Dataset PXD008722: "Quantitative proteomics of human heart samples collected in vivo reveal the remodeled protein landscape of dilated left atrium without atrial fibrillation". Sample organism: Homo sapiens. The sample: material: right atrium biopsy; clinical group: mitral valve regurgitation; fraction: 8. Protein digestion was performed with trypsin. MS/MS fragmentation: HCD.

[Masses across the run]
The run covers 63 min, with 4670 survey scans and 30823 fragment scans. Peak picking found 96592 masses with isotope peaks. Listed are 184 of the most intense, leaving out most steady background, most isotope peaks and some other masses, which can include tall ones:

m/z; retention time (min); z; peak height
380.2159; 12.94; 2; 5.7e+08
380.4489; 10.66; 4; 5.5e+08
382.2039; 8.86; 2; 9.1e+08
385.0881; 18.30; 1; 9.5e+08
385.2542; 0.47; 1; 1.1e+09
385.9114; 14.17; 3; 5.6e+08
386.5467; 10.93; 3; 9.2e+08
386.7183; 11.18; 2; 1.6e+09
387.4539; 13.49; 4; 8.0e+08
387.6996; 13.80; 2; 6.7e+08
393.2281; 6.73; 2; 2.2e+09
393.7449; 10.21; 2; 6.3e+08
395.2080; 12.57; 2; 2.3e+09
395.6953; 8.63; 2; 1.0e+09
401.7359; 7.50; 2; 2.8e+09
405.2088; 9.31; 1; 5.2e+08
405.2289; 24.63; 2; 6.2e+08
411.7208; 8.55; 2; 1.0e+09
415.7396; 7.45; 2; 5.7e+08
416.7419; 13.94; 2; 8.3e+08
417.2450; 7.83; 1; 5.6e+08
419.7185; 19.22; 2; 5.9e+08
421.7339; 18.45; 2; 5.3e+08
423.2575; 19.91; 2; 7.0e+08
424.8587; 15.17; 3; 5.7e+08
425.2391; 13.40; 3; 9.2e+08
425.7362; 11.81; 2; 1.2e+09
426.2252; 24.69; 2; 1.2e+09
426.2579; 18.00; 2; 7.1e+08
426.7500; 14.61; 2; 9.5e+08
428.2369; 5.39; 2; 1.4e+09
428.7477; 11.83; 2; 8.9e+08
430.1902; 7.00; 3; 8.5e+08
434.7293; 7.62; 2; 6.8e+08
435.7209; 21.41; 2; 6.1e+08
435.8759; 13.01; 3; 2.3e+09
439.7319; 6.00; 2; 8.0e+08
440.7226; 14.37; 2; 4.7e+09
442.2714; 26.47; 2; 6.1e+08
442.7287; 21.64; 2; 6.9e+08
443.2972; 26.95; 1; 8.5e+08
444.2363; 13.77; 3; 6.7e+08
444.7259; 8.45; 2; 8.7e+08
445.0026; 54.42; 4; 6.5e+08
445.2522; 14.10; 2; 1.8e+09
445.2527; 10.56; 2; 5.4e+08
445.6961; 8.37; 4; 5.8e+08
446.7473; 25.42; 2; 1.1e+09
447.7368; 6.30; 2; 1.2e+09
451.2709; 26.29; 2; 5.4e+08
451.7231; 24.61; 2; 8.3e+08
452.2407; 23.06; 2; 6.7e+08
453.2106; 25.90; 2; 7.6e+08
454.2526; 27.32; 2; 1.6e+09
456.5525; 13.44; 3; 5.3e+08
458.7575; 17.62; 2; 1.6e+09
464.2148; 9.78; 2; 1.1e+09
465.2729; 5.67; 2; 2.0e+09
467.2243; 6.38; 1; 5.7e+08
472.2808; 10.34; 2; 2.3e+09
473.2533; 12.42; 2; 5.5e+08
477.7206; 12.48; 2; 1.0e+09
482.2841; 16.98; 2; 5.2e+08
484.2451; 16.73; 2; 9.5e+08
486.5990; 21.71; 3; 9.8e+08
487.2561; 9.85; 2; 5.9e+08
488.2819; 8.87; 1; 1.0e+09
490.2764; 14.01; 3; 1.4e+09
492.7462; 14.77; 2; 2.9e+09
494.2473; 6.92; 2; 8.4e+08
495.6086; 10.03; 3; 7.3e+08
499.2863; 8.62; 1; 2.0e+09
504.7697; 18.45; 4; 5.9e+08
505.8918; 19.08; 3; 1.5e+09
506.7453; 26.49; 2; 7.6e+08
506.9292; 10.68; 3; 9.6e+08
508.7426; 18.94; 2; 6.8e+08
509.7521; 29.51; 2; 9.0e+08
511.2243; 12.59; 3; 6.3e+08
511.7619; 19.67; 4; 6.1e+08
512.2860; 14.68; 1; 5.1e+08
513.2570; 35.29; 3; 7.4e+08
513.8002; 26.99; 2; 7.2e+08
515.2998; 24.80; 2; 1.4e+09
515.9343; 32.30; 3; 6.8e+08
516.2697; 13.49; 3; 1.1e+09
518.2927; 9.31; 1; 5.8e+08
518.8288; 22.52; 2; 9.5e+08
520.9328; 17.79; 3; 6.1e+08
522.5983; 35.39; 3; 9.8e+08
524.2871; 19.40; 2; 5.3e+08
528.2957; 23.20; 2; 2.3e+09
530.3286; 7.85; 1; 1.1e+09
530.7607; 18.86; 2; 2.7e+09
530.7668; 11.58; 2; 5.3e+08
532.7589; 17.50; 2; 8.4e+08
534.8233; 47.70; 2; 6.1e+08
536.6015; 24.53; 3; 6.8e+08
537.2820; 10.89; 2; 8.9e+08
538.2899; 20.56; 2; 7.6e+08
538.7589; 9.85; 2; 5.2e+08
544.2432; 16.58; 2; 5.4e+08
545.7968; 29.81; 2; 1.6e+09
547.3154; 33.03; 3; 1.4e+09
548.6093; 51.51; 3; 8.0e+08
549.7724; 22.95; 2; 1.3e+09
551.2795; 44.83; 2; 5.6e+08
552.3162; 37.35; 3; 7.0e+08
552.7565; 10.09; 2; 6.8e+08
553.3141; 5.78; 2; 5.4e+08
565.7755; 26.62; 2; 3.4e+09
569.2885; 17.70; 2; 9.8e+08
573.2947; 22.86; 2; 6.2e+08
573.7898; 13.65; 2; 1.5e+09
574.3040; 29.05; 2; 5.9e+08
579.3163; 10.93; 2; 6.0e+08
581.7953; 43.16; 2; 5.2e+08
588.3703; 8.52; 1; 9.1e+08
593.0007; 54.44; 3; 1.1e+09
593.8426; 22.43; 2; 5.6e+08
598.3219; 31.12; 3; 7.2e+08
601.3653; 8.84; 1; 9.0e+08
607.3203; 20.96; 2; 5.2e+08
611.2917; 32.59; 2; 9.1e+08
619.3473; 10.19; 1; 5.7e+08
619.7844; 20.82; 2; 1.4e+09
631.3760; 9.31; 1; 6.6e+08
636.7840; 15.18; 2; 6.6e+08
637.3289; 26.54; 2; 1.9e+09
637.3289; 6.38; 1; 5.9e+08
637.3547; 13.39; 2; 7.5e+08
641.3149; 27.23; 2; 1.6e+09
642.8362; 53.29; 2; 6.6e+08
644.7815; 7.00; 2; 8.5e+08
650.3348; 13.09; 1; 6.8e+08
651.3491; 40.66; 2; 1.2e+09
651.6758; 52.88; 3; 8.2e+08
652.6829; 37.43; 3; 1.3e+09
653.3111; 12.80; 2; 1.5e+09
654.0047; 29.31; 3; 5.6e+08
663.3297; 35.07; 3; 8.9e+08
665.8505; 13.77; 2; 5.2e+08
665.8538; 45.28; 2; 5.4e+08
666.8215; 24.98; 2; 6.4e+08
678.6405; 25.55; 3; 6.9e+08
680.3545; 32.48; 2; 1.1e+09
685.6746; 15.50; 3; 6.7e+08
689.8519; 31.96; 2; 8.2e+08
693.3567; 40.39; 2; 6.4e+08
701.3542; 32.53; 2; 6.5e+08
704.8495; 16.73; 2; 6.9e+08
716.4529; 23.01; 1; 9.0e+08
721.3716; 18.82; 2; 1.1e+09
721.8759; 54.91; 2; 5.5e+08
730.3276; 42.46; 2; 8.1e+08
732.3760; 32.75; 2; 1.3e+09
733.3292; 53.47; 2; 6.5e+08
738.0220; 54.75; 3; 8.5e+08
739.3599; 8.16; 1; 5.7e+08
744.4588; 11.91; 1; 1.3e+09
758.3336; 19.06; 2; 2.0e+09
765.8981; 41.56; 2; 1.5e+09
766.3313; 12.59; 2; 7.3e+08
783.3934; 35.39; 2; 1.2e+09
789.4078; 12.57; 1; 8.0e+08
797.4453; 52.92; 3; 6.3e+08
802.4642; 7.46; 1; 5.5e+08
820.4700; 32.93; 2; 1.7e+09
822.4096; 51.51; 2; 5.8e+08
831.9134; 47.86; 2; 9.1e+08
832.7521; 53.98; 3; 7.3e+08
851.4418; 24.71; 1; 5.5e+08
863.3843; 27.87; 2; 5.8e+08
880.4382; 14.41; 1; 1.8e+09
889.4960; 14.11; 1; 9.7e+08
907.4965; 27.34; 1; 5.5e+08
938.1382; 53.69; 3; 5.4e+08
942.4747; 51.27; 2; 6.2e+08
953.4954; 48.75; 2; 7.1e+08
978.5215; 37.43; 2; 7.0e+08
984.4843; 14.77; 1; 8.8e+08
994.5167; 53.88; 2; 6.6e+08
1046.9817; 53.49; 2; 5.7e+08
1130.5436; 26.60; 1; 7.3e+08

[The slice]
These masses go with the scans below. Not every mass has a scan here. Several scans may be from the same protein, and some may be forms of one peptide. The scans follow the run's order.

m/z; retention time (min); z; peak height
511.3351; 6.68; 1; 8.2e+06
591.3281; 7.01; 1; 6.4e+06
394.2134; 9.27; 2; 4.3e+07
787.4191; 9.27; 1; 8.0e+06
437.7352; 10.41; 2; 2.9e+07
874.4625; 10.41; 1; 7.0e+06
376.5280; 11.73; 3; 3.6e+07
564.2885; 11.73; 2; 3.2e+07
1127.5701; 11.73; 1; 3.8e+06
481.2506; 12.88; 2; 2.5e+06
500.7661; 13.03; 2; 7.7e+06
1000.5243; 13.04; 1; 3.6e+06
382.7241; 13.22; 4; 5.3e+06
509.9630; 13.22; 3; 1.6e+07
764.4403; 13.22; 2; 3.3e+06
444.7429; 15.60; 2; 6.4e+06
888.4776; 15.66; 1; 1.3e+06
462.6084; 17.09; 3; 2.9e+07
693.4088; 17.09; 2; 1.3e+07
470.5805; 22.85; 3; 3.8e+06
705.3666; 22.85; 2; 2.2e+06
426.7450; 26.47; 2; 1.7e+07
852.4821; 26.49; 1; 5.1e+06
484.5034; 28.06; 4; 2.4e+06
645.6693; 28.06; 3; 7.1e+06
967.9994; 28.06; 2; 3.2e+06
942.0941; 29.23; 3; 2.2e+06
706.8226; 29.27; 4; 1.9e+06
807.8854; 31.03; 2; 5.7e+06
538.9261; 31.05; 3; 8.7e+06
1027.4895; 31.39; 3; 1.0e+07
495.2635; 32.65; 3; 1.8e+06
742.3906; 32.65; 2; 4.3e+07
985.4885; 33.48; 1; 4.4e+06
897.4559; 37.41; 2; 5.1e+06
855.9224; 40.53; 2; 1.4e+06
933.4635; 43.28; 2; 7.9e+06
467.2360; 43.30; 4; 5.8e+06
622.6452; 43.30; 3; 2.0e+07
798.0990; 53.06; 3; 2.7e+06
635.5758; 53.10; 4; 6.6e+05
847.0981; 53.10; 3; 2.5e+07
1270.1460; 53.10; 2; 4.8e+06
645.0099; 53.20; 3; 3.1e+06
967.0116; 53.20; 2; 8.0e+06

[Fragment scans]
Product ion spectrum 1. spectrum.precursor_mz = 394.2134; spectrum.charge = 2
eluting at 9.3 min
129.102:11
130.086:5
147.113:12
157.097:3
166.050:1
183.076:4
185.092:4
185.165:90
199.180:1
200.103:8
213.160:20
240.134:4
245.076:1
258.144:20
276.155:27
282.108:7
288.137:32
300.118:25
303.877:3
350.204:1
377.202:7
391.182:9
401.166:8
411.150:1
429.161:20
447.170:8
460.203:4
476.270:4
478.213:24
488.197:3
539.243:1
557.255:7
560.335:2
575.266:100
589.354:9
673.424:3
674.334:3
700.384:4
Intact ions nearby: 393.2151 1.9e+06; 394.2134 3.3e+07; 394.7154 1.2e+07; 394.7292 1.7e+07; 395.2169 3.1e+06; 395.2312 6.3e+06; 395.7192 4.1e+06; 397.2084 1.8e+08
Rank 1: LVPSDEK, very strong
Peaks accounted for: y1-H2O = 129.10, y1-NH3 = 130.09, y1 = 147.11, PS-CO internal = 157.10, PS internal = 185.09, a2 = 185.17, b2 = 213.16, DE internal = 245.08, y2-H2O = 258.14, y2 = 276.16, PSD-H2O internal = 282.11, y5^2 = 288.14, PSD internal = 300.12, y3 = 391.18, PSDE internal = 429.16, y4-H2O = 460.20, y4 = 478.21, y5-H2O = 557.26, y5 = 575.27, y6 = 674.33

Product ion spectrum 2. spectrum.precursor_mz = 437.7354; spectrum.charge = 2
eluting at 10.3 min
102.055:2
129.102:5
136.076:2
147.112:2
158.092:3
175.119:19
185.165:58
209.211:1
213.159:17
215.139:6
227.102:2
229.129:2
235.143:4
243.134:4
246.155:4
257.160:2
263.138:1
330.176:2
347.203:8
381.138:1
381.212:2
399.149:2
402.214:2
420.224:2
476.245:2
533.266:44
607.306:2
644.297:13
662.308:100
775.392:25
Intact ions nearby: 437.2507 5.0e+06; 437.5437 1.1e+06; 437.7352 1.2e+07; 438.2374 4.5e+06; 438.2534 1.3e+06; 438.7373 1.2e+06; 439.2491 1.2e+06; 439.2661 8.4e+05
Rank 1: VLEGETAR, very strong
Peaks accounted for: imm E = 102.06, y1-NH3 = 158.09, y1 = 175.12, a2 = 185.17, b2 = 213.16, LE-CO internal = 215.14, y2-NH3 = 229.13, LE internal = 243.13, y2 = 246.16, y3-NH3 = 330.18, y3 = 347.20, b4-H2O = 381.21, y4 = 476.25, y5 = 533.27, y6-H2O = 644.30, y6 = 662.31, y7 = 775.39

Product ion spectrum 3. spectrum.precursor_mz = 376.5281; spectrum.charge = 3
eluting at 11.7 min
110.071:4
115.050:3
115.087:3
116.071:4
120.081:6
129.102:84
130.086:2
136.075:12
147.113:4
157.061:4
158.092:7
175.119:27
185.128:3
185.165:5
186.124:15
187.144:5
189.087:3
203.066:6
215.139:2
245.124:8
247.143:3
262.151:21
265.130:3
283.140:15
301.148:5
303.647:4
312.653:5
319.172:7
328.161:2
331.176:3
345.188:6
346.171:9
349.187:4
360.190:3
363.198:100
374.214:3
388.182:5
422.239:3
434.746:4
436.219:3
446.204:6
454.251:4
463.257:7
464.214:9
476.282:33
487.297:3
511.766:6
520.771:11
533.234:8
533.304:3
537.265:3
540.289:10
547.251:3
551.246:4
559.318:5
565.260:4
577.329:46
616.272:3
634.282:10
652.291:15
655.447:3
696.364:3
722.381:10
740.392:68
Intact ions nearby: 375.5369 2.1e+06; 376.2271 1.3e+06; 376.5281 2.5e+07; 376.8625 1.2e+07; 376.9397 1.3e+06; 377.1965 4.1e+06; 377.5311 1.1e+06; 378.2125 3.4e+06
Rank 1: SN(+0.98)GKYTITSR, very strong
Peaks accounted for: imm Y = 136.08, y1-NH3 = 158.09, y1 = 175.12, GK internal = 186.12, TI-CO internal = 187.14, TS internal = 189.09, b2 = 203.07, TI internal = 215.14, y2-NH3 = 245.12, y2 = 262.15, N(+0.98)GK internal = 301.15, y3-H2O = 345.19, y3-NH3 = 346.17, GKY internal = 349.19, y3 = 363.20, b4 = 388.18, y7^2 = 434.75, y8-H2O^2 = 454.25, y8^2 = 463.26, N(+0.98)GKY internal = 464.21, y4 = 476.28, y9-H2O^2 = 511.77, y9^2 = 520.77, b5-H2O = 533.23, b5 = 551.25, y5-H2O = 559.32, y5 = 577.33, b6-H2O = 634.28, b6 = 652.29, y6-H2O = 722.38, y6 = 740.39

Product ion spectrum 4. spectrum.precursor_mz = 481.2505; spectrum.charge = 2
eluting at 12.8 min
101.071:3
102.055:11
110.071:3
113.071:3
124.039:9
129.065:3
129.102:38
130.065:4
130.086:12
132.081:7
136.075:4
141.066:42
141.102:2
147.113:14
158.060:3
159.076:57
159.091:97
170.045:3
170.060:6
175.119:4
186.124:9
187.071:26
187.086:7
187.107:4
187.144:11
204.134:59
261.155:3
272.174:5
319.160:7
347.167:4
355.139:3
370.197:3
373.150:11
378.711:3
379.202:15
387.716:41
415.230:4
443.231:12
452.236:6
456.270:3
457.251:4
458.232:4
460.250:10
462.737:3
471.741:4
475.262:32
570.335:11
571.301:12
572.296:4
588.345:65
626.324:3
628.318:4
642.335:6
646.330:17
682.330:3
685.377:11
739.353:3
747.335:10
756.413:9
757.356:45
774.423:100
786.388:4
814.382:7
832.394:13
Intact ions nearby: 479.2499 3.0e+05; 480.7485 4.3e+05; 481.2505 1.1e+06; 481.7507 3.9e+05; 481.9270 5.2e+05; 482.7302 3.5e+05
Rank 1: GEWLRDGK via the M+1 peak, very strong
Peaks accounted for: imm E = 102.06, y1-H2O = 129.10, y1-NH3 = 130.09, y1 = 147.11, a2 = 159.08, imm W = 159.09, y2-H2O = 186.12, b2 = 187.07, y2-NH3 = 187.11, y2 = 204.13, y3 = 319.16, b3-H2O = 355.14, b3 = 373.15, y6-H2O^2 = 378.71, y6-NH3^2 = 379.20, y6^2 = 387.72, y7-H2O^2 = 443.23, y7^2 = 452.24, WLR internal = 456.27, y4-H2O = 457.25, y4-NH3 = 458.23, precursor-H2O^2 = 471.74, y4 = 475.26, y5-H2O = 570.34, WLRD internal = 571.30, y5 = 588.35, b5 = 642.34, b6-H2O = 739.35, y6-H2O = 756.41, b6 = 757.36, y6 = 774.42, a7 = 786.39, b7 = 814.38

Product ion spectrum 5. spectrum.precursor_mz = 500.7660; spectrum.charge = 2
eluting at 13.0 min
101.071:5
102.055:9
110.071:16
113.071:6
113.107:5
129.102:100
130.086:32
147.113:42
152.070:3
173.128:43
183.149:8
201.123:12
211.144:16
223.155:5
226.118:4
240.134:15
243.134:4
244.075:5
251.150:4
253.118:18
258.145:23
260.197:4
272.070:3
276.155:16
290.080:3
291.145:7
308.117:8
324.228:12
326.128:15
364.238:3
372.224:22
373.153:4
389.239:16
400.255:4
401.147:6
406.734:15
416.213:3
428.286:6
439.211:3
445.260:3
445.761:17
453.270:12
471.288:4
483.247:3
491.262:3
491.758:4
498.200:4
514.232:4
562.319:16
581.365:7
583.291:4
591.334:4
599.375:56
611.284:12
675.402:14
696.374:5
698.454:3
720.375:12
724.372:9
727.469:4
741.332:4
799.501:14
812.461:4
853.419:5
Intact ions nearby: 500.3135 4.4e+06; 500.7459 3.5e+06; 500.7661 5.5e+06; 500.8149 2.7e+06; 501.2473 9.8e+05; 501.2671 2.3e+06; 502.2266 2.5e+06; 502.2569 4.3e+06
Rank 1: GMHISSQIK, very strong
Peaks accounted for: imm Q = 101.07, imm H = 110.07, y1-H2O = 129.10, y1-NH3 = 130.09, y1 = 147.11, y2 = 260.20, b3-H2O = 308.12, b3 = 326.13, y7^2 = 406.73, ISSQ internal = 416.21, b4 = 439.21, precursor-H2O^2 = 491.76, y5 = 562.32, y6 = 675.40, b7 = 741.33, y7 = 812.46
Likely interfering peptide: TVTVKVPQK [z=2] - b2 = 201.12, y3 = 372.22, y4 = 471.29, y6 = 698.45, y7 = 799.50

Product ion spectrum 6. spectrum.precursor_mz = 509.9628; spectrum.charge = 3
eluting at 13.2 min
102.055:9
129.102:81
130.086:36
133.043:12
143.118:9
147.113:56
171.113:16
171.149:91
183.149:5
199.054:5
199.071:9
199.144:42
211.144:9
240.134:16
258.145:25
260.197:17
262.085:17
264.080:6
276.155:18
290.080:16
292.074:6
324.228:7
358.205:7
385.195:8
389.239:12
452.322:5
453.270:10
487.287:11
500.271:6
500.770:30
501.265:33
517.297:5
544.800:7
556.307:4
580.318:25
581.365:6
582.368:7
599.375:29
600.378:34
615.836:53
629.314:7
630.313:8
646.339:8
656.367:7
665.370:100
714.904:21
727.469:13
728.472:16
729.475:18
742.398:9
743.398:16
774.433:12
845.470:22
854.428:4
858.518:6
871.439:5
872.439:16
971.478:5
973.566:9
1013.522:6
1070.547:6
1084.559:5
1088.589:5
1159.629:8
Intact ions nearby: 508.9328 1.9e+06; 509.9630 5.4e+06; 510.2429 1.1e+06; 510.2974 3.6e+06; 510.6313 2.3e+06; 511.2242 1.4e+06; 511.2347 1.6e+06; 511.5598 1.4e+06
Rank 1: VVVAADKAKEQELK, very strong
Peaks accounted for: imm E = 102.06, y1-H2O = 129.10, y1-NH3 = 130.09, VA-CO internal = 143.12, y1 = 147.11, VA internal = 171.11, a2 = 171.15, b2 = 199.14, KE-H2O internal = 240.13, KE internal = 258.15, y2 = 260.20, y3 = 389.24, y8^2 = 487.29, y4-NH3 = 500.27, y4 = 517.30, y9^2 = 544.80, y10^2 = 580.32, y11^2 = 615.84, y5-NH3 = 629.31, y5 = 646.34, y12-H2O^2 = 656.37, y12^2 = 665.37, y13^2 = 714.90, y6 = 774.43, y7 = 845.47, y8 = 973.57, y9 = 1088.59, y10 = 1159.63

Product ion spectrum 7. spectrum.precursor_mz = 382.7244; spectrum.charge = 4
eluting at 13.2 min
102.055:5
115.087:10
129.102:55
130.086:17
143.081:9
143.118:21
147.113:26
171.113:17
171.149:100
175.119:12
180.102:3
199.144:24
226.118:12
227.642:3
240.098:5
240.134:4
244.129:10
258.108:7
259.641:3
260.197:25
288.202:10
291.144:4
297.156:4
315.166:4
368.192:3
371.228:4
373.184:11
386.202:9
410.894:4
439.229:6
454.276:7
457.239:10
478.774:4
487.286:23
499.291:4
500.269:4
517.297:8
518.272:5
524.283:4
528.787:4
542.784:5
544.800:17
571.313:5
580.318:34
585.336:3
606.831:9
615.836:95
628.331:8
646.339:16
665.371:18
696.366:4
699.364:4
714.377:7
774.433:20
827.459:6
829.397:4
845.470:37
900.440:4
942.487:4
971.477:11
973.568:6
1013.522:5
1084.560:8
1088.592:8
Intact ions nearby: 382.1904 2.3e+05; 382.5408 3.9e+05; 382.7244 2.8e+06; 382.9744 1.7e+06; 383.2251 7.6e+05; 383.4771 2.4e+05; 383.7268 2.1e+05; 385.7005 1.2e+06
Same neutral mass as scan 6, in a different charge state and at about the same time. The peaks in common include that scan's y7, y8, y8^2, y9, y9^2, y10^2, y11^2 and y12^2.
Rank 1: VVVAADKAKEQELK, very strong
Peaks accounted for: imm E = 102.06, AA-CO internal = 115.09, y1-H2O = 129.10, y1-NH3 = 130.09, AA internal = 143.08, VA-CO internal = 143.12, y1 = 147.11, VA internal = 171.11, a2 = 171.15, b2 = 199.14, EQ-H2O internal = 240.10, DK internal = 244.13, EQ internal = 258.11, y2 = 260.20, ADK internal = 315.17, KEQ-H2O internal = 368.19, y3-H2O = 371.23, KEQ internal = 386.20, y11^3 = 410.89, AKEQ internal = 457.24, y8-NH3^2 = 478.77, y8^2 = 487.29, y4-H2O = 499.29, y4-NH3 = 500.27, y4 = 517.30, y9^2 = 544.80, y10-H2O^2 = 571.31, y10^2 = 580.32, y11-H2O^2 = 606.83, y11^2 = 615.84, y5-H2O = 628.33, y5 = 646.34, y12^2 = 665.37, y6 = 774.43, y7-H2O = 827.46, y7 = 845.47, y8 = 973.57, y9 = 1088.59

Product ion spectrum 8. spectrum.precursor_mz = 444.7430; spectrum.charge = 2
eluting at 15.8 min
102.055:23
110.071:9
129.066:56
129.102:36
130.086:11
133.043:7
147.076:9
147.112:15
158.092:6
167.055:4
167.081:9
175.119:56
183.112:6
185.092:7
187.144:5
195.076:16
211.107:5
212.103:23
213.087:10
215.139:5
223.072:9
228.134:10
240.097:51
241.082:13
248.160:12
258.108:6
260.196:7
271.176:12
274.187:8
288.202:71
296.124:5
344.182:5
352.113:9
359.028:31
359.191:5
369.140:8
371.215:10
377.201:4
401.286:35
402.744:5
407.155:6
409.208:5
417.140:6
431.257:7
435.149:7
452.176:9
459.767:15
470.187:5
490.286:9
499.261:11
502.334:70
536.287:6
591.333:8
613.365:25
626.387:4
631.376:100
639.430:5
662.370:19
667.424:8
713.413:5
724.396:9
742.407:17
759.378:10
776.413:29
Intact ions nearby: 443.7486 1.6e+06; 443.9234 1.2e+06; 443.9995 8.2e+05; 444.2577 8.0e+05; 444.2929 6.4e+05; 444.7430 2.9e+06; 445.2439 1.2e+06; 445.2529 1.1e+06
Rank 1: EQETILR, very strong
Peaks accounted for: a1 = 102.06, y1-NH3 = 158.09, y1 = 175.12, TI-CO internal = 187.14, TI internal = 215.14, b2-H2O = 240.10, b2-NH3 = 241.08, b2 = 258.11, y2-NH3 = 271.18, y2 = 288.20, ETI internal = 344.18, b3-H2O = 369.14, y6-H2O^2 = 371.22, y3 = 401.29, b4-H2O = 470.19, y4 = 502.33, y5-H2O = 613.37, y5 = 631.38, y6-NH3 = 742.41

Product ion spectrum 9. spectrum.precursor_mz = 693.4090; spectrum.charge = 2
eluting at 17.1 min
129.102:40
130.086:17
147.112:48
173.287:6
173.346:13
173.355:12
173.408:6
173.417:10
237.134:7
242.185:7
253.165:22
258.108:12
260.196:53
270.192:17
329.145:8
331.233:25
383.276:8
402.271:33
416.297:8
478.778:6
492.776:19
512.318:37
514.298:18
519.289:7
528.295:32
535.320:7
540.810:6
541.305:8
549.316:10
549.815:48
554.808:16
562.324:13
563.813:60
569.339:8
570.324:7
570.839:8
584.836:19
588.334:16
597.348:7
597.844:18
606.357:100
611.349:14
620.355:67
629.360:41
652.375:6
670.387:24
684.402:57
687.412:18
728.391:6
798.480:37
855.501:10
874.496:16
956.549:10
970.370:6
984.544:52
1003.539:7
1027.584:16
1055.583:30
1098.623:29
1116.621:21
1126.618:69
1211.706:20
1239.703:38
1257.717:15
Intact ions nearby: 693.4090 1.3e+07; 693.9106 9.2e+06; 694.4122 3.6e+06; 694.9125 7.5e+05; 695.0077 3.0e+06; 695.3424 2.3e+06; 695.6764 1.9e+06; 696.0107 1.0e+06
Rank 1: IRIEGTKGEAALK, very strong
Peaks accounted for: y1-H2O = 129.10, y1-NH3 = 130.09, y1 = 147.11, y2-H2O = 242.19, b2-NH3 = 253.17, GEA internal = 258.11, y2 = 260.20, b2 = 270.19, GEAA internal = 329.15, y3 = 331.23, b3 = 383.28, y4 = 402.27, b9^2 = 492.78, b4 = 512.32, b10-H2O^2 = 519.29, b10^2 = 528.30, y11-H2O^2 = 549.82, b11-H2O^2 = 554.81, b11^2 = 563.81, b5 = 569.34, y6-H2O = 570.32, y6 = 588.33, b12-H2O^2 = 611.35, b12^2 = 620.36, b6-H2O = 652.38, b6 = 670.39, precursor-H2O^2 = 684.40, b7 = 798.48, b8 = 855.50, y9 = 874.50, a9 = 956.55, b9 = 984.54, y10 = 1003.54, a10 = 1027.58, b10 = 1055.58, y11-H2O = 1098.62, y11 = 1116.62, b11 = 1126.62, a12 = 1211.71, b12 = 1239.70

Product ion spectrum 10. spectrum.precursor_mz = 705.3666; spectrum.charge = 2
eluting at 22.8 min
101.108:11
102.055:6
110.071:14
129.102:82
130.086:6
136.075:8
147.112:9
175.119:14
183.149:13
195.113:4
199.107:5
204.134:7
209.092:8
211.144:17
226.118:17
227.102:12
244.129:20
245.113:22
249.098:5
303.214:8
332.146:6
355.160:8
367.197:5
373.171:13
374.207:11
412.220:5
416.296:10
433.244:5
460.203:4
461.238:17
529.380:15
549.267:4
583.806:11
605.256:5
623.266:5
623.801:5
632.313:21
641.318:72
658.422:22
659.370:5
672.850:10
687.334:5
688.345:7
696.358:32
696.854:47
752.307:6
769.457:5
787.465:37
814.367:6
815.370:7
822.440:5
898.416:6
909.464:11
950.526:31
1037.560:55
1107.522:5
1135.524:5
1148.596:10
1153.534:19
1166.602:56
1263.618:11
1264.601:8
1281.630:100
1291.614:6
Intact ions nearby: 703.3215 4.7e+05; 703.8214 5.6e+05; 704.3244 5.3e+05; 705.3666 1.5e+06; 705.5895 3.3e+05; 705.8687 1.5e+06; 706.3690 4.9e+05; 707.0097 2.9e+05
Rank 1: KDESYEELLRK, very strong
Peaks accounted for: a1 = 101.11, imm E = 102.06, y1-H2O = 129.10, y1-NH3 = 130.09, imm Y = 136.08, y1 = 147.11, b2-H2O = 226.12, b2-NH3 = 227.10, b2 = 244.13, y2 = 303.21, b3-H2O = 355.16, b3 = 373.17, y3 = 416.30, b4 = 460.20, y4 = 529.38, y9^2 = 583.81, b5-H2O = 605.26, b5 = 623.27, b10-NH3^2 = 623.80, b10^2 = 632.31, y10^2 = 641.32, y5 = 658.42, precursor-H2O^2 = 696.36, precursor-NH3^2 = 696.85, b6 = 752.31, y6-H2O = 769.46, y6 = 787.47, y7 = 950.53, y8 = 1037.56, b9 = 1107.52, y9-H2O = 1148.60, y9 = 1166.60, b10 = 1263.62, y10-NH3 = 1264.60, y10 = 1281.63

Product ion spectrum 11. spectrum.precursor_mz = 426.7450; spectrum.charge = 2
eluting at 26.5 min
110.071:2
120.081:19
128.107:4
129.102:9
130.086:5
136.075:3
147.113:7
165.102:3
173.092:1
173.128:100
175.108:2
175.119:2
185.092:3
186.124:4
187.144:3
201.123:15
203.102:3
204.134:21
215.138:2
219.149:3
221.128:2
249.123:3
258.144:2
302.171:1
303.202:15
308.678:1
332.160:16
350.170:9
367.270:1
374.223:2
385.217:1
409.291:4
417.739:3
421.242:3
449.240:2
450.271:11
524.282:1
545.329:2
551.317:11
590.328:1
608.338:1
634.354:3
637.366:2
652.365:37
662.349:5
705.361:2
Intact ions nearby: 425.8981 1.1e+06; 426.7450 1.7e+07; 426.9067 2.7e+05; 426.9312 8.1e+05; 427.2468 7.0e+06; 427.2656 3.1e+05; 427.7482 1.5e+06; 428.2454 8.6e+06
Rank 1: SLTTFVGK, very strong
Peaks accounted for: imm F = 120.08, y1-H2O = 129.10, y1-NH3 = 130.09, y1 = 147.11, a2 = 173.13, TT-CO internal = 175.11, TT-H2O internal = 185.09, y2-H2O = 186.12, LT-CO internal = 187.14, b2 = 201.12, TT internal = 203.10, y2 = 204.13, LT internal = 215.14, TF-CO internal = 221.13, TF internal = 249.12, b3 = 302.17, y3 = 303.20, TTF-H2O internal = 332.16, TTF internal = 350.17, y7-H2O^2 = 374.22, precursor-H2O^2 = 417.74, TTFV internal = 449.24, y4 = 450.27, y5 = 551.32, y6-H2O = 634.35, y6 = 652.37

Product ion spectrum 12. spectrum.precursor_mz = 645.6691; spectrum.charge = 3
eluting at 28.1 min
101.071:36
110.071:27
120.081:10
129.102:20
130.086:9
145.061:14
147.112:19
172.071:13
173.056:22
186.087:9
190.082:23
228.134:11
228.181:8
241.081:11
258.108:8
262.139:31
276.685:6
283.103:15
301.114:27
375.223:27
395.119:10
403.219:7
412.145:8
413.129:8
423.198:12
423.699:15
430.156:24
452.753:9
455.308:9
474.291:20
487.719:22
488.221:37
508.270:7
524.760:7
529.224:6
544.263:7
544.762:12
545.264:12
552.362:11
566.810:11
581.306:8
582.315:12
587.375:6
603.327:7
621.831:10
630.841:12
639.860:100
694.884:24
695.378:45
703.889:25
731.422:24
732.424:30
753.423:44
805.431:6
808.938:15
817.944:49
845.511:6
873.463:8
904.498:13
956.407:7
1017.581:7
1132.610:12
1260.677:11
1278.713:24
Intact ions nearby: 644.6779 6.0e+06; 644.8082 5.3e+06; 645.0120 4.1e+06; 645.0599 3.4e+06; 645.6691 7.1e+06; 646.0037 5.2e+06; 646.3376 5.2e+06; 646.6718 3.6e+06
Rank 1: DGQEVQPSDRVHIVIDK, very strong
Peaks accounted for: imm Q = 101.07, imm H = 110.07, y1-H2O = 129.10, y1-NH3 = 130.09, a2 = 145.06, y1 = 147.11, b2 = 173.06, GQ internal = 186.09, VQ internal = 228.13, QE internal = 258.11, y2 = 262.14, b3-H2O = 283.10, b3 = 301.11, y3 = 375.22, b4-H2O = 412.15, b4-NH3 = 413.13, b4 = 430.16, y4 = 474.29, b5 = 529.22, y5 = 587.38, y11^2 = 639.86, y12-H2O^2 = 694.88, y12-NH3^2 = 695.38, y12^2 = 703.89, y13^2 = 753.42, y14-H2O^2 = 808.94, y14^2 = 817.94, y15-NH3^2 = 873.46, y11 = 1278.71

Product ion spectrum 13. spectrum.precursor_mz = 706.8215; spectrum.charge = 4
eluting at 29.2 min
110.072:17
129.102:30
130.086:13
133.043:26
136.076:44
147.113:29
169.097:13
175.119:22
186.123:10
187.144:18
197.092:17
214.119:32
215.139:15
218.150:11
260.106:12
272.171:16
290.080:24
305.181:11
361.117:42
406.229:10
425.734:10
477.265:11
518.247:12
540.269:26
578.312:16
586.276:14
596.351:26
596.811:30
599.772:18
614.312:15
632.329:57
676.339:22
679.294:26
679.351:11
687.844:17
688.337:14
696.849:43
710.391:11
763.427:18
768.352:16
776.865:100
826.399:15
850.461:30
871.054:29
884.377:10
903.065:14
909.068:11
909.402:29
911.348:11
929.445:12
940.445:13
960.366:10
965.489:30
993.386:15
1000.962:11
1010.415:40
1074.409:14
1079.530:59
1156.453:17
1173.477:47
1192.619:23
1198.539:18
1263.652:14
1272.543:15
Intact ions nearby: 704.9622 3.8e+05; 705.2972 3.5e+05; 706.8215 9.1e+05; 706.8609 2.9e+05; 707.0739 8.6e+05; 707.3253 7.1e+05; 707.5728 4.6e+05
Rank 1: VNTEDHQGEYVC(+57.02)EALNDSGKTATSAK, very strong
Peaks accounted for: imm H = 110.07, y1-H2O = 129.10, y1-NH3 = 130.09, imm C(cam) = 133.04, imm Y = 136.08, y1 = 147.11, a2 = 186.12, b2-NH3 = 197.09, b2 = 214.12, y2 = 218.15, VC(+57.02) internal = 260.11, C(+57.02)E internal = 290.08, y3 = 305.18, C(+57.02)EA internal = 361.12, y4 = 406.23, y9^2 = 425.73, y5 = 477.27, y15^3 = 518.25, y11^2 = 540.27, y6 = 578.31, y12^2 = 596.81, y13^2 = 632.33, y14-H2O^2 = 687.84, y14-NH3^2 = 688.34, y14^2 = 696.85, y8 = 763.43, y15-NH3^2 = 768.35, y15^2 = 776.87, y16^2 = 826.40, y9 = 850.46, y24^3 = 871.05, y25^3 = 909.07, y25^3+i = 909.40, y10 = 965.49, b9-NH3 = 993.39, y19^2 = 1000.96, b9 = 1010.42, y11 = 1079.53, b10-NH3 = 1156.45, b10 = 1173.48, y12 = 1192.62, y13 = 1263.65, b11 = 1272.54

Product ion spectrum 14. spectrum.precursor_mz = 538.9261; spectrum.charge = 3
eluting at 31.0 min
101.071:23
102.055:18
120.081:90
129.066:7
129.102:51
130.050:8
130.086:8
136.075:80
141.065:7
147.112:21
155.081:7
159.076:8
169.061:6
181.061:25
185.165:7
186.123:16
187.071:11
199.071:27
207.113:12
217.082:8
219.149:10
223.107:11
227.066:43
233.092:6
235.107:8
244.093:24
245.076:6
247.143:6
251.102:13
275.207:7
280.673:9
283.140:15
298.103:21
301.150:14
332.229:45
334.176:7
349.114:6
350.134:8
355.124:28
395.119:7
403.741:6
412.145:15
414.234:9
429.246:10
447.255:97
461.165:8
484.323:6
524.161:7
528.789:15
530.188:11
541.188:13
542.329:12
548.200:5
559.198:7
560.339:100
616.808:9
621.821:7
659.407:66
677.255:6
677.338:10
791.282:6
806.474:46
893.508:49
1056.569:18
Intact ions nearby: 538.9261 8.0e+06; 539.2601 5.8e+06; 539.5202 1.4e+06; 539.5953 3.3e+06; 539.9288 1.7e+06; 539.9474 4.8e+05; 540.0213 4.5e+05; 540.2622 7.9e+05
Rank 1: EDQGEYSFVIDGKK, very strong
Peaks accounted for: imm Q = 101.07, a1 = 102.06, imm F = 120.08, y1-H2O = 129.10, y1-NH3 = 130.09, imm Y = 136.08, y1 = 147.11, GE-CO internal = 159.08, GE-H2O internal = 169.06, GK internal = 186.12, GE internal = 187.07, SF-CO internal = 207.11, a2 = 217.08, FV-CO internal = 219.15, YS-CO internal = 223.11, b2-H2O = 227.07, YS-H2O internal = 233.09, SF internal = 235.11, DQ internal = 244.09, b2 = 245.08, FV internal = 247.14, YS internal = 251.10, y2 = 275.21, y5^2 = 280.67, DGK internal = 301.15, y3 = 332.23, SFV internal = 334.18, GEY internal = 350.13, b3-H2O = 355.12, y7^2 = 403.74, b4-H2O = 412.15, IDGK internal = 414.23, y4-H2O = 429.25, y4 = 447.26, y9^2 = 528.79, b5-H2O = 541.19, y5-H2O = 542.33, b5 = 559.20, y5 = 560.34, y11^2 = 621.82, y6 = 659.41, y12-NH3^2 = 677.34, b7-H2O = 791.28, y7 = 806.47, y8 = 893.51, y9 = 1056.57

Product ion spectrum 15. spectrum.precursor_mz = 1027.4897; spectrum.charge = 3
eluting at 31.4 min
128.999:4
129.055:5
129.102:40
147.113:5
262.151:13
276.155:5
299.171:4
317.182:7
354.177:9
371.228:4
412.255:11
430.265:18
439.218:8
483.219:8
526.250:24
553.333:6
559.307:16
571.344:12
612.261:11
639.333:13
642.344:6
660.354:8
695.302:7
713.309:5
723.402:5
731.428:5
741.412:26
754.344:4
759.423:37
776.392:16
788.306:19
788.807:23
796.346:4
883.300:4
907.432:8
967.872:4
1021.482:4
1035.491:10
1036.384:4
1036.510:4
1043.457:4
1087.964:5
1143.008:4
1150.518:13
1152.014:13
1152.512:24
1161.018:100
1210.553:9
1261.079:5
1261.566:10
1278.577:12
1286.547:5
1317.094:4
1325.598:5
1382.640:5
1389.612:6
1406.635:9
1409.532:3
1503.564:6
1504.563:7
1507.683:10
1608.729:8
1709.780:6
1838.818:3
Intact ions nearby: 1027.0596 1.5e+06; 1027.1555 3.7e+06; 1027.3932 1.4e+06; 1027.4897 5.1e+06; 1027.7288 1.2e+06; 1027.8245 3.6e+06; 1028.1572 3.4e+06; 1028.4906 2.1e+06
Rank 1: STKLETVPGAQEETTTQQDQMHLSYEK via the M+1 peak, very strong
Peaks accounted for: y1-H2O = 129.10, y1 = 147.11, y2 = 276.16, b3-H2O = 299.17, b3 = 317.18, PGAQ internal = 354.18, KLE internal = 371.23, b4-H2O = 412.26, b4 = 430.27, y3 = 439.22, PGAQE internal = 483.22, y4 = 526.25, b5 = 559.31, PGAQEE internal = 612.26, y5 = 639.33, b6-H2O = 642.34, b6 = 660.35, y11-NH3^2 = 695.30, a7 = 731.43, b7-H2O = 741.41, y12^2 = 754.34, b7 = 759.42, y6 = 776.39, y7 = 907.43, precursor-NH3^3 = 1021.48, y8 = 1035.49, y9 = 1150.52, y20-H2O^2 = 1152.01, y20-NH3^2 = 1152.51, y20^2 = 1161.02, y21^2 = 1210.55, y22^2 = 1261.08, y10 = 1278.58, y23-NH3^2 = 1317.09, y23^2 = 1325.60, y11-NH3 = 1389.61, y11 = 1406.64, y12 = 1507.68, y13 = 1608.73, y14 = 1709.78, y15 = 1838.82

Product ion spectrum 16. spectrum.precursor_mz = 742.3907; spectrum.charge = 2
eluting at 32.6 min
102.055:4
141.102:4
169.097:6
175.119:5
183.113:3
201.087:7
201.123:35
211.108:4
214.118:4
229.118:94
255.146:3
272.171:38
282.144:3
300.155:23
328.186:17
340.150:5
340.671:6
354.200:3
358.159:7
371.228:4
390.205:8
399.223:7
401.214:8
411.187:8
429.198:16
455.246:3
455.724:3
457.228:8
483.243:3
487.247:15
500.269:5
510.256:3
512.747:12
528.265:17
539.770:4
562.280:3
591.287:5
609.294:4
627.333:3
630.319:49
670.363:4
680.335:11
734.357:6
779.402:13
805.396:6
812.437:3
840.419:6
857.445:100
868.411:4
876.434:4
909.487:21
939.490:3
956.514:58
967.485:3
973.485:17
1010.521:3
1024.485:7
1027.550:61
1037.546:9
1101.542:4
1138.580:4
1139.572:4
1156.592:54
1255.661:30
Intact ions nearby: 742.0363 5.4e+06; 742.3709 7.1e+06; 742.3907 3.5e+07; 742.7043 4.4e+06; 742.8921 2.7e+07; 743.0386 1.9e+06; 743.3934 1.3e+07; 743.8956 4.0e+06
Rank 1: VEVEAVNITQEPR, very strong
Peaks accounted for: imm E = 102.06, y1 = 175.12, EA internal = 201.09, a2 = 201.12, b2-H2O = 211.11, VN internal = 214.12, b2 = 229.12, y2-NH3 = 255.15, y2 = 272.17, VEA-H2O internal = 282.14, VEA internal = 300.16, b3 = 328.19, EVE-H2O internal = 340.15, EVE internal = 358.16, VEAV internal = 399.22, y3 = 401.21, EVEA internal = 429.20, b4 = 457.23, a5 = 500.27, b5-H2O = 510.26, b5 = 528.27, b6 = 627.33, y5 = 630.32, y7-NH3 = 840.42, y7 = 857.45, y8-NH3 = 939.49, y8 = 956.51, y9-NH3 = 1010.52, y9 = 1027.55, y10-H2O = 1138.58, y10-NH3 = 1139.57, y10 = 1156.59, y11 = 1255.66

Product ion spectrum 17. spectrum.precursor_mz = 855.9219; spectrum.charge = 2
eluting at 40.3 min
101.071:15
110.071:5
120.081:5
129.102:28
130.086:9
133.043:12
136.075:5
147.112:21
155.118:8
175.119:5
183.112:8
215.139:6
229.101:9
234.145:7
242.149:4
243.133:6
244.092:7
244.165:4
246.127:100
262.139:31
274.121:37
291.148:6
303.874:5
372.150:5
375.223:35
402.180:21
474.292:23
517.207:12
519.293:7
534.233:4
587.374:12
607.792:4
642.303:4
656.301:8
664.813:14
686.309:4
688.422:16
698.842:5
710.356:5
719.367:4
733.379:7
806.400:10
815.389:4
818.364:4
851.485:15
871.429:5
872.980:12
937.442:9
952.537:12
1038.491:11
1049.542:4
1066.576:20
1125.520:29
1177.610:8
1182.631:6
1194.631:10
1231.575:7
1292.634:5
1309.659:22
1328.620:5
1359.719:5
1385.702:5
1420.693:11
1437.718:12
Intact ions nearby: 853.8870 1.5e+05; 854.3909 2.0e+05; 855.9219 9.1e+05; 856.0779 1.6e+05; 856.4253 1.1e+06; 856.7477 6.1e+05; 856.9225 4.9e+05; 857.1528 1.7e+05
Rank 1: C(+57.02)LQDQNTYTLVIDK, very strong
Peaks accounted for: imm Q = 101.07, y1-H2O = 129.10, y1-NH3 = 130.09, a1 = 133.04, imm Y = 136.08, y1 = 147.11, TL internal = 215.14, LQ internal = 242.15, QD internal = 244.09, a2 = 246.13, y2 = 262.14, b2 = 274.12, QDQ internal = 372.15, y3 = 375.22, b3 = 402.18, y4 = 474.29, b4 = 517.21, y5 = 587.37, y6 = 688.42, y12-H2O^2 = 710.36, y12^2 = 719.37, y7 = 851.49, y8 = 952.54, y9-NH3 = 1049.54, y9 = 1066.58, y10-NH3 = 1177.61, y10 = 1194.63, y11-NH3 = 1292.63, y11 = 1309.66, y12-NH3 = 1420.69, y12 = 1437.72

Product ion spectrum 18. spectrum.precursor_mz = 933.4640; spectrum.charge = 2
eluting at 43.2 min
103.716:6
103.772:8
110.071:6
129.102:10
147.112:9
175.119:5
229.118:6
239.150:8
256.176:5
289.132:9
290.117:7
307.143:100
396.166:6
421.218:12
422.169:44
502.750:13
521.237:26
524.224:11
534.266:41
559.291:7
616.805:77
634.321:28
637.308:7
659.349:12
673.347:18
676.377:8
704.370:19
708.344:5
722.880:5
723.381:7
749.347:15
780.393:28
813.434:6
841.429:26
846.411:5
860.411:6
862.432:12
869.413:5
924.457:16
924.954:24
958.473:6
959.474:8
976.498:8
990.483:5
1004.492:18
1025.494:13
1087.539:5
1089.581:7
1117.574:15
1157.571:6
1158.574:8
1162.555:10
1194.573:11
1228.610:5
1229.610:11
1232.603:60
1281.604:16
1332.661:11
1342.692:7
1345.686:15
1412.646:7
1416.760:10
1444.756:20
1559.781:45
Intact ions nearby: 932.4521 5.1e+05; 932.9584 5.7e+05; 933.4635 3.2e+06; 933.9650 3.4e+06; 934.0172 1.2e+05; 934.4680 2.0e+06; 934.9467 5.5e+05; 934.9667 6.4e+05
Rank 1: VRYDGIHYLDIVDC(+57.02)K, very strong
Peaks accounted for: imm H = 110.07, y1-H2O = 129.10, y1 = 147.11, LD internal = 229.12, b2-NH3 = 239.15, b2 = 256.18, y2-H2O = 289.13, y2-NH3 = 290.12, y2 = 307.14, b7^2 = 421.22, y3 = 422.17, b8^2 = 502.75, y4 = 521.24, b4 = 534.27, b9^2 = 559.29, b10^2 = 616.81, y5 = 634.32, b11^2 = 673.35, a6 = 676.38, b6 = 704.37, b12^2 = 722.88, b12^2+i = 723.38, y6 = 749.35, b13^2 = 780.39, a7 = 813.43, b7 = 841.43, b14^2 = 860.41, y7 = 862.43, precursor-H2O^2 = 924.46, precursor-NH3^2 = 924.95, a8 = 976.50, b8 = 1004.49, y8 = 1025.49, a9 = 1089.58, b9 = 1117.57, y9 = 1162.56, b10 = 1232.60, y11 = 1332.66, b11 = 1345.69, a12 = 1416.76, b12 = 1444.76, b13 = 1559.78

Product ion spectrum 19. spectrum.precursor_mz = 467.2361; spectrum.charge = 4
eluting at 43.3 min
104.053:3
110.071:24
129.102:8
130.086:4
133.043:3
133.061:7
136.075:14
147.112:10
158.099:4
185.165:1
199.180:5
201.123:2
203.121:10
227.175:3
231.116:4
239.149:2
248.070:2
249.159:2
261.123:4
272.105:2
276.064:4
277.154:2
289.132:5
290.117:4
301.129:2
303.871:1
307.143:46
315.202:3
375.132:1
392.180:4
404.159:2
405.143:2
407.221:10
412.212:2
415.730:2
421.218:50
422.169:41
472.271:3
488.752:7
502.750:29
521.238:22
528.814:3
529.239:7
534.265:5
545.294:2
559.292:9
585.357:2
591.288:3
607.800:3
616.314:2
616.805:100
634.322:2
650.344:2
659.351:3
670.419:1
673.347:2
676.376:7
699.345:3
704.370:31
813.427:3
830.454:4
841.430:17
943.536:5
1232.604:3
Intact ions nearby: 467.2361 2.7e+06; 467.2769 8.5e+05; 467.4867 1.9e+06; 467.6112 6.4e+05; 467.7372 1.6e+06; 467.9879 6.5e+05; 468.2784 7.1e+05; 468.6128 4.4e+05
Same neutral mass as scan 18, in a different charge state and at about the same time. Recurring here: that scan's b10, b10^2, b11^2, y1, y2, y3, y4 and y5.
Rank 1: VRYDGIHYLDIVDC(+57.02)K, very strong
Peaks accounted for: imm H = 110.07, y1-H2O = 129.10, y1-NH3 = 130.09, imm C(cam) = 133.04, imm Y = 136.08, y1 = 147.11, b2-NH3 = 239.15, DC(+57.02)-CO internal = 248.07, YL-CO internal = 249.16, y4^2 = 261.12, DC(+57.02) internal = 276.06, YL internal = 277.15, y2-H2O = 289.13, y2-NH3 = 290.12, HY internal = 301.13, y2 = 307.14, VDC(+57.02) internal = 375.13, YLD internal = 392.18, y3-H2O = 404.16, y3-NH3 = 405.14, b7-H2O^2 = 412.21, b7^2 = 421.22, y3 = 422.17, b8^2 = 502.75, y4 = 521.24, HYLD internal = 529.24, b4 = 534.27, b9^2 = 559.29, b5 = 591.29, b10-H2O^2 = 607.80, y5-H2O = 616.31, b10^2 = 616.81, y5 = 634.32, b11^2 = 673.35, a6 = 676.38, b6 = 704.37, b7 = 841.43, b10 = 1232.60
Likely interfering peptide: MVILLC(+57.02)NLKPAK [z=3] - b2 = 231.12, y3 = 315.20, y6 = 670.42, y7 = 830.45, y8 = 943.54

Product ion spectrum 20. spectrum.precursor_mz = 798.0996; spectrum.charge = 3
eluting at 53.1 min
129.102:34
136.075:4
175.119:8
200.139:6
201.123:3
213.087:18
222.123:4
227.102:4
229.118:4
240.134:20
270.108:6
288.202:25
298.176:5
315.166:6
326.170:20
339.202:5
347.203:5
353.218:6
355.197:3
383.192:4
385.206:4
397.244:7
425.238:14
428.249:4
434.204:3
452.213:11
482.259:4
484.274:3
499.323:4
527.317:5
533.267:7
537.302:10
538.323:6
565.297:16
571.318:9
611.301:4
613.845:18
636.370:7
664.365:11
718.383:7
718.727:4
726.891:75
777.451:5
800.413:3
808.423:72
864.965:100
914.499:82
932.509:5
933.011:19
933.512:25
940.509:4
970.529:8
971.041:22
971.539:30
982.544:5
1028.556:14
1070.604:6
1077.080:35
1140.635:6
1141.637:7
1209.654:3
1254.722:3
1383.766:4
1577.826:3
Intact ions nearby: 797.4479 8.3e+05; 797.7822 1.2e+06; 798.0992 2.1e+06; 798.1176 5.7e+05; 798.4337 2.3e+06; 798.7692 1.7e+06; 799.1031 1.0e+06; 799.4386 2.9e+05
Relative to scan 2, this peptide measures about 1517.82 Da heavier. The peaks in common include that scan's y1, y3 and y5.
Rank 1: (-17.03)-QKPDIVLYPEPVRVLEGETAR, very strong
Peaks accounted for: imm Y = 136.08, y1 = 175.12, DI-CO internal = 201.12, PD internal = 213.09, b2-H2O = 222.12, PE internal = 227.10, DI internal = 229.12, b2 = 240.13, PDI internal = 326.17, y3 = 347.20, PDIV internal = 425.24, b4-H2O = 434.20, b4 = 452.21, y5 = 533.27, a5 = 537.30, PDIVL internal = 538.32, b5 = 565.30, y11^2 = 613.85, a6 = 636.37, b6 = 664.37, y13-NH3^2 = 718.38, y13^2 = 726.89, b7 = 777.45, y14^2 = 808.42, y15^2 = 864.97, y16^2 = 914.50, b8 = 940.51, y17^2 = 971.04, y17^2+i = 971.54, y18^2 = 1028.56, y19^2 = 1077.08, y11-NH3 = 1209.65
Likely interfering peptide: AKDIVPGDIVEIAVGDKVPADIR [z=3] - b2 = 200.14, y2 = 288.20, b3 = 315.17, b4 = 428.25, b5 = 527.32, y5 = 571.32, y9 = 970.53, y11 = 1140.64

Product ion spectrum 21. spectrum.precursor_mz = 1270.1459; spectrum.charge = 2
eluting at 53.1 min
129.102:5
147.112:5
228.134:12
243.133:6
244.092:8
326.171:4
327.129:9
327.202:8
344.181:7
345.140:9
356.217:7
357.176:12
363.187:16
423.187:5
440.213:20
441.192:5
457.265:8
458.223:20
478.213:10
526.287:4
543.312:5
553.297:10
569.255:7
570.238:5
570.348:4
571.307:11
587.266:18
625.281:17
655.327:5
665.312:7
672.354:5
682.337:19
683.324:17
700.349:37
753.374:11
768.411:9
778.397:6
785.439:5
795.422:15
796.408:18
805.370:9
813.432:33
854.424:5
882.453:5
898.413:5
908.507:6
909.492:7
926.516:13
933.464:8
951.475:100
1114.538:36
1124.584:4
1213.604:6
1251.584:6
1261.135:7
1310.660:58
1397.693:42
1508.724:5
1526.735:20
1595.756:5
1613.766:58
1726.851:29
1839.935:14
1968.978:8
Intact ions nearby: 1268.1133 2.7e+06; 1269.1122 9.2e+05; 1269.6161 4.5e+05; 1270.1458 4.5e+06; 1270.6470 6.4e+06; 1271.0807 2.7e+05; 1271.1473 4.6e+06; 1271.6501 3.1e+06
Rank 1: INETLELLSESPVYPTKFDSEK, very strong
Peaks accounted for: y1-H2O = 129.10, y1 = 147.11, b2 = 228.13, LE internal = 243.13, NE internal = 244.09, ETL-H2O internal = 326.17, NET-H2O internal = 327.13, PTK internal = 327.20, ETL internal = 344.18, NET internal = 345.14, LEL internal = 356.22, b3 = 357.18, y3 = 363.19, b4-H2O = 440.21, TLEL internal = 457.27, b4 = 458.22, y4 = 478.21, a5 = 543.31, b5-H2O = 553.30, b5 = 571.31, y5 = 625.28, a6 = 672.35, b6-H2O = 682.34, b6-NH3 = 683.32, b6 = 700.35, y6 = 753.37, a7 = 785.44, b7-H2O = 795.42, b7-NH3 = 796.41, b7 = 813.43, y7 = 854.42, b8-H2O = 908.51, b8-NH3 = 909.49, b8 = 926.52, y8-H2O = 933.46, y8 = 951.48, y9 = 1114.54, b10-H2O = 1124.58, y10 = 1213.60, precursor-H2O^2 = 1261.14, y11 = 1310.66, y12 = 1397.69, y13-H2O = 1508.72, y13 = 1526.74, y14-H2O = 1595.76, y14 = 1613.77, y15 = 1726.85, y16 = 1839.94, y17 = 1968.98

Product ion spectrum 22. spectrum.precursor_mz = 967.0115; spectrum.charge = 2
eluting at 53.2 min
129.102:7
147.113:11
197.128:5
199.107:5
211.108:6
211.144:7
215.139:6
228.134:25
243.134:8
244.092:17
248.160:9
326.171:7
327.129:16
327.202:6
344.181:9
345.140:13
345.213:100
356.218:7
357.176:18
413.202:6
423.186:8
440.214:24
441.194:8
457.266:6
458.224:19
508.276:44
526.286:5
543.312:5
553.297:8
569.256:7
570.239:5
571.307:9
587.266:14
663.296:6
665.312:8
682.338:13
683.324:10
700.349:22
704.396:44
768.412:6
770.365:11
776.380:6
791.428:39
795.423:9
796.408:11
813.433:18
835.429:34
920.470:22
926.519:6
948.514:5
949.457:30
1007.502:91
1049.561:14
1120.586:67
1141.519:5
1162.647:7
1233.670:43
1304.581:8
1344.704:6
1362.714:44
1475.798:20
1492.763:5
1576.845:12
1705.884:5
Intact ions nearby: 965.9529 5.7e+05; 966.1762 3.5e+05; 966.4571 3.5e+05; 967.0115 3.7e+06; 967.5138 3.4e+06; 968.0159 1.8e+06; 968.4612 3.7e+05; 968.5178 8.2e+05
Compared with scan 21, the neutral mass is about 606.27 Da lighter. Shared peaks include scan 21's b2, b3, b4, b5, b6, b7, b8 and y1. Shifted by that mass: that scan's y7 to 248.16 (y2 here), y8 to 345.21 (y3 here), y9 to 508.28 (y4 here), y11 to 704.40 (y6 here), y12 to 791.43 (y7 here).
Rank 1: INETLELLSESPVYPTK, very strong
Peaks accounted for: y1-H2O = 129.10, y1 = 147.11, PV internal = 197.13, PT internal = 199.11, b2-NH3 = 211.11, TL internal = 215.14, b2 = 228.13, LE internal = 243.13, NE internal = 244.09, y2 = 248.16, ETL-H2O internal = 326.17, NET-H2O internal = 327.13, y3-H2O = 327.20, ETL internal = 344.18, NET internal = 345.14, y3 = 345.21, LEL internal = 356.22, b3 = 357.18, ESPV internal = 413.20, b4-H2O = 440.21, b4-NH3 = 441.19, TLEL internal = 457.27, b4 = 458.22, y4 = 508.28, a5 = 543.31, b5-H2O = 553.30, b5 = 571.31, b6-H2O = 682.34, b6-NH3 = 683.32, b6 = 700.35, y6 = 704.40, y7 = 791.43, b7-H2O = 795.42, b7-NH3 = 796.41, b7 = 813.43, y8 = 920.47, b8 = 926.52, y9 = 1007.50, y10 = 1120.59, y11 = 1233.67, y12-H2O = 1344.70, y12 = 1362.71, y13 = 1475.80, y14 = 1576.85, y15 = 1705.88

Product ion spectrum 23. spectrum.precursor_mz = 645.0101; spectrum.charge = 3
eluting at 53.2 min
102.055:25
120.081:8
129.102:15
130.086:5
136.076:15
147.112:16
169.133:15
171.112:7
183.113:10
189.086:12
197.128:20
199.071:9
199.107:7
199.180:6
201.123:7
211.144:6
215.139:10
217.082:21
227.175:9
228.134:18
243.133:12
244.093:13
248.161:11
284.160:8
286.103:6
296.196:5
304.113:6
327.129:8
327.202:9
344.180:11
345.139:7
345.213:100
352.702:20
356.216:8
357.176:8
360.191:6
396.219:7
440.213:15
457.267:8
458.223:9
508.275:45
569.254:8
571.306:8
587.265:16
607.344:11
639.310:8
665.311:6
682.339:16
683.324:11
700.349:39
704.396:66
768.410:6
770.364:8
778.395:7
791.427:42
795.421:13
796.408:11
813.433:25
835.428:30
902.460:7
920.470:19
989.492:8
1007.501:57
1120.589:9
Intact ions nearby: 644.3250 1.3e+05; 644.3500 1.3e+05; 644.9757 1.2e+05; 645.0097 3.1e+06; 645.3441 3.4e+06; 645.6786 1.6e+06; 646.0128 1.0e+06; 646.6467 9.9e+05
Same neutral mass as scan 22, in a different charge state and at about the same time. Shared peaks include scan 22's y2, y3, y4, y6, y7, y8, y9 and y10.
Rank 1: INETLELLSESPVYPTK, very strong
Peaks accounted for: imm E = 102.06, y1-H2O = 129.10, y1-NH3 = 130.09, imm Y = 136.08, y1 = 147.11, PV-CO internal = 169.13, PT-CO internal = 171.11, LS-H2O internal = 183.11, SE-CO internal = 189.09, PV internal = 197.13, SE-H2O internal = 199.07, PT internal = 199.11, LL-CO internal = 199.18, LS internal = 201.12, TL internal = 215.14, SE internal = 217.08, LL internal = 227.18, b2 = 228.13, LE internal = 243.13, NE internal = 244.09, y2 = 248.16, SPV internal = 284.16, SES-H2O internal = 286.10, SES internal = 304.11, NET-H2O internal = 327.13, y3-H2O = 327.20, ETL internal = 344.18, NET internal = 345.14, y3 = 345.21, y6^2 = 352.70, LEL internal = 356.22, b3 = 357.18, PVY internal = 360.19, y7^2 = 396.22, b4-H2O = 440.21, TLEL internal = 457.27, b4 = 458.22, y4 = 508.28, b5 = 571.31, y5 = 607.34, b6-H2O = 682.34, b6-NH3 = 683.32, b6 = 700.35, y6 = 704.40, y7 = 791.43, b7-H2O = 795.42, b7-NH3 = 796.41, b7 = 813.43, y8-H2O = 902.46, y8 = 920.47, y9-H2O = 989.49, y9 = 1007.50, y10 = 1120.59

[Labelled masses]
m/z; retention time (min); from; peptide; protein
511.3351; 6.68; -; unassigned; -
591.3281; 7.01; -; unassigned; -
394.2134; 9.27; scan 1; LVPSDEK; TTN
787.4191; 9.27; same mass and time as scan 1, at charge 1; LVPSDEK; TTN
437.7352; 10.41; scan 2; VLEGETAR; TTN
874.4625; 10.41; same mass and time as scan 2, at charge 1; VLEGETAR; TTN
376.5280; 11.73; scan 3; SN(+0.98)GKYTITSR; TTN
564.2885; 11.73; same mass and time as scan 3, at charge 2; SN(+0.98)GKYTITSR; TTN
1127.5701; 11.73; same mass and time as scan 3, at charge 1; SN(+0.98)GKYTITSR; TTN
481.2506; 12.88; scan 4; GEWLRDGK via the M+1 peak; TTN
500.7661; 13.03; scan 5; GMHISSQIK; TTN
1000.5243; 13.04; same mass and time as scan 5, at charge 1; GMHISSQIK; TTN
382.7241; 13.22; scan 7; VVVAADKAKEQELK; TTN
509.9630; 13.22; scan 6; VVVAADKAKEQELK; TTN
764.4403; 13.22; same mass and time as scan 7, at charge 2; VVVAADKAKEQELK; TTN
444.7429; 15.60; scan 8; EQETILR; TTN
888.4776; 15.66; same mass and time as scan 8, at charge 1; EQETILR; TTN
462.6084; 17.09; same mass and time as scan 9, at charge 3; IRIEGTKGEAALK; TTN
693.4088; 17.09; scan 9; IRIEGTKGEAALK; TTN
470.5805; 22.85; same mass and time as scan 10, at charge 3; KDESYEELLRK; TTN
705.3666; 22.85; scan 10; KDESYEELLRK; TTN
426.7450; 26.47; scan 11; SLTTFVGK; TTN
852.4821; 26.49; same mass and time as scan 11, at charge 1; SLTTFVGK; TTN
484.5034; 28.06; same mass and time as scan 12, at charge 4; DGQEVQPSDRVHIVIDK; TTN
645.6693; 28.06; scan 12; DGQEVQPSDRVHIVIDK; TTN
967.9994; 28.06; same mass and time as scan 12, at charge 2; DGQEVQPSDRVHIVIDK; TTN
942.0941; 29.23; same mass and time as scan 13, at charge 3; VNTEDHQGEYVC(+57.02)EALNDSGKTATSAK; TTN
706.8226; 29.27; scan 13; VNTEDHQGEYVC(+57.02)EALNDSGKTATSAK; TTN
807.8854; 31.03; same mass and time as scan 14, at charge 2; EDQGEYSFVIDGKK; TTN
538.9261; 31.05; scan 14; EDQGEYSFVIDGKK; TTN
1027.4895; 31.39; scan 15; STKLETVPGAQEETTTQQDQMHLSYEK via the M+1 peak; TTN
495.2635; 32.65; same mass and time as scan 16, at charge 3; VEVEAVNITQEPR; TTN
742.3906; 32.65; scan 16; VEVEAVNITQEPR; TTN
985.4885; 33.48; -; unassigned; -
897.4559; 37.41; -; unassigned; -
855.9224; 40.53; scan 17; C(+57.02)LQDQNTYTLVIDK; TTN
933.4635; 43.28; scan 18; VRYDGIHYLDIVDC(+57.02)K; TTN
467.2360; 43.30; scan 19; VRYDGIHYLDIVDC(+57.02)K; TTN
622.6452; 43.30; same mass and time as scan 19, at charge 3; VRYDGIHYLDIVDC(+57.02)K; TTN
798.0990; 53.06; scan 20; (-17.03)-QKPDIVLYPEPVRVLEGETAR; TTN
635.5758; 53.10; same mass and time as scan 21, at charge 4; INETLELLSESPVYPTKFDSEK; TTN
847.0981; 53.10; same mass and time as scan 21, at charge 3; INETLELLSESPVYPTKFDSEK; TTN
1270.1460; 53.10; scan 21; INETLELLSESPVYPTKFDSEK; TTN
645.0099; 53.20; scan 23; INETLELLSESPVYPTK; TTN
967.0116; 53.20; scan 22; INETLELLSESPVYPTK; TTN

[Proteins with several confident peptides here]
- Scans 1, 2, 3, 4, 5, 6, 7, 8, 9, 10, 11, 12, 13, 14, 15, 16, 17, 18, 19, 20, 21, 22 and 23: 20 peptides of Titin (TTN, Q8WZ42). These scans cover residues 479-492, 574-600, 668-674, 784-792, 1604-1616, 1839-1859, 1889-1903, 2023-2033, 2308-2317, 2331-2344, 2391-2407, 2650-2657, 3477-3498, 4108-4120, 4326-4332, 4335-4374 and 4486-4493 of its 34350 residues.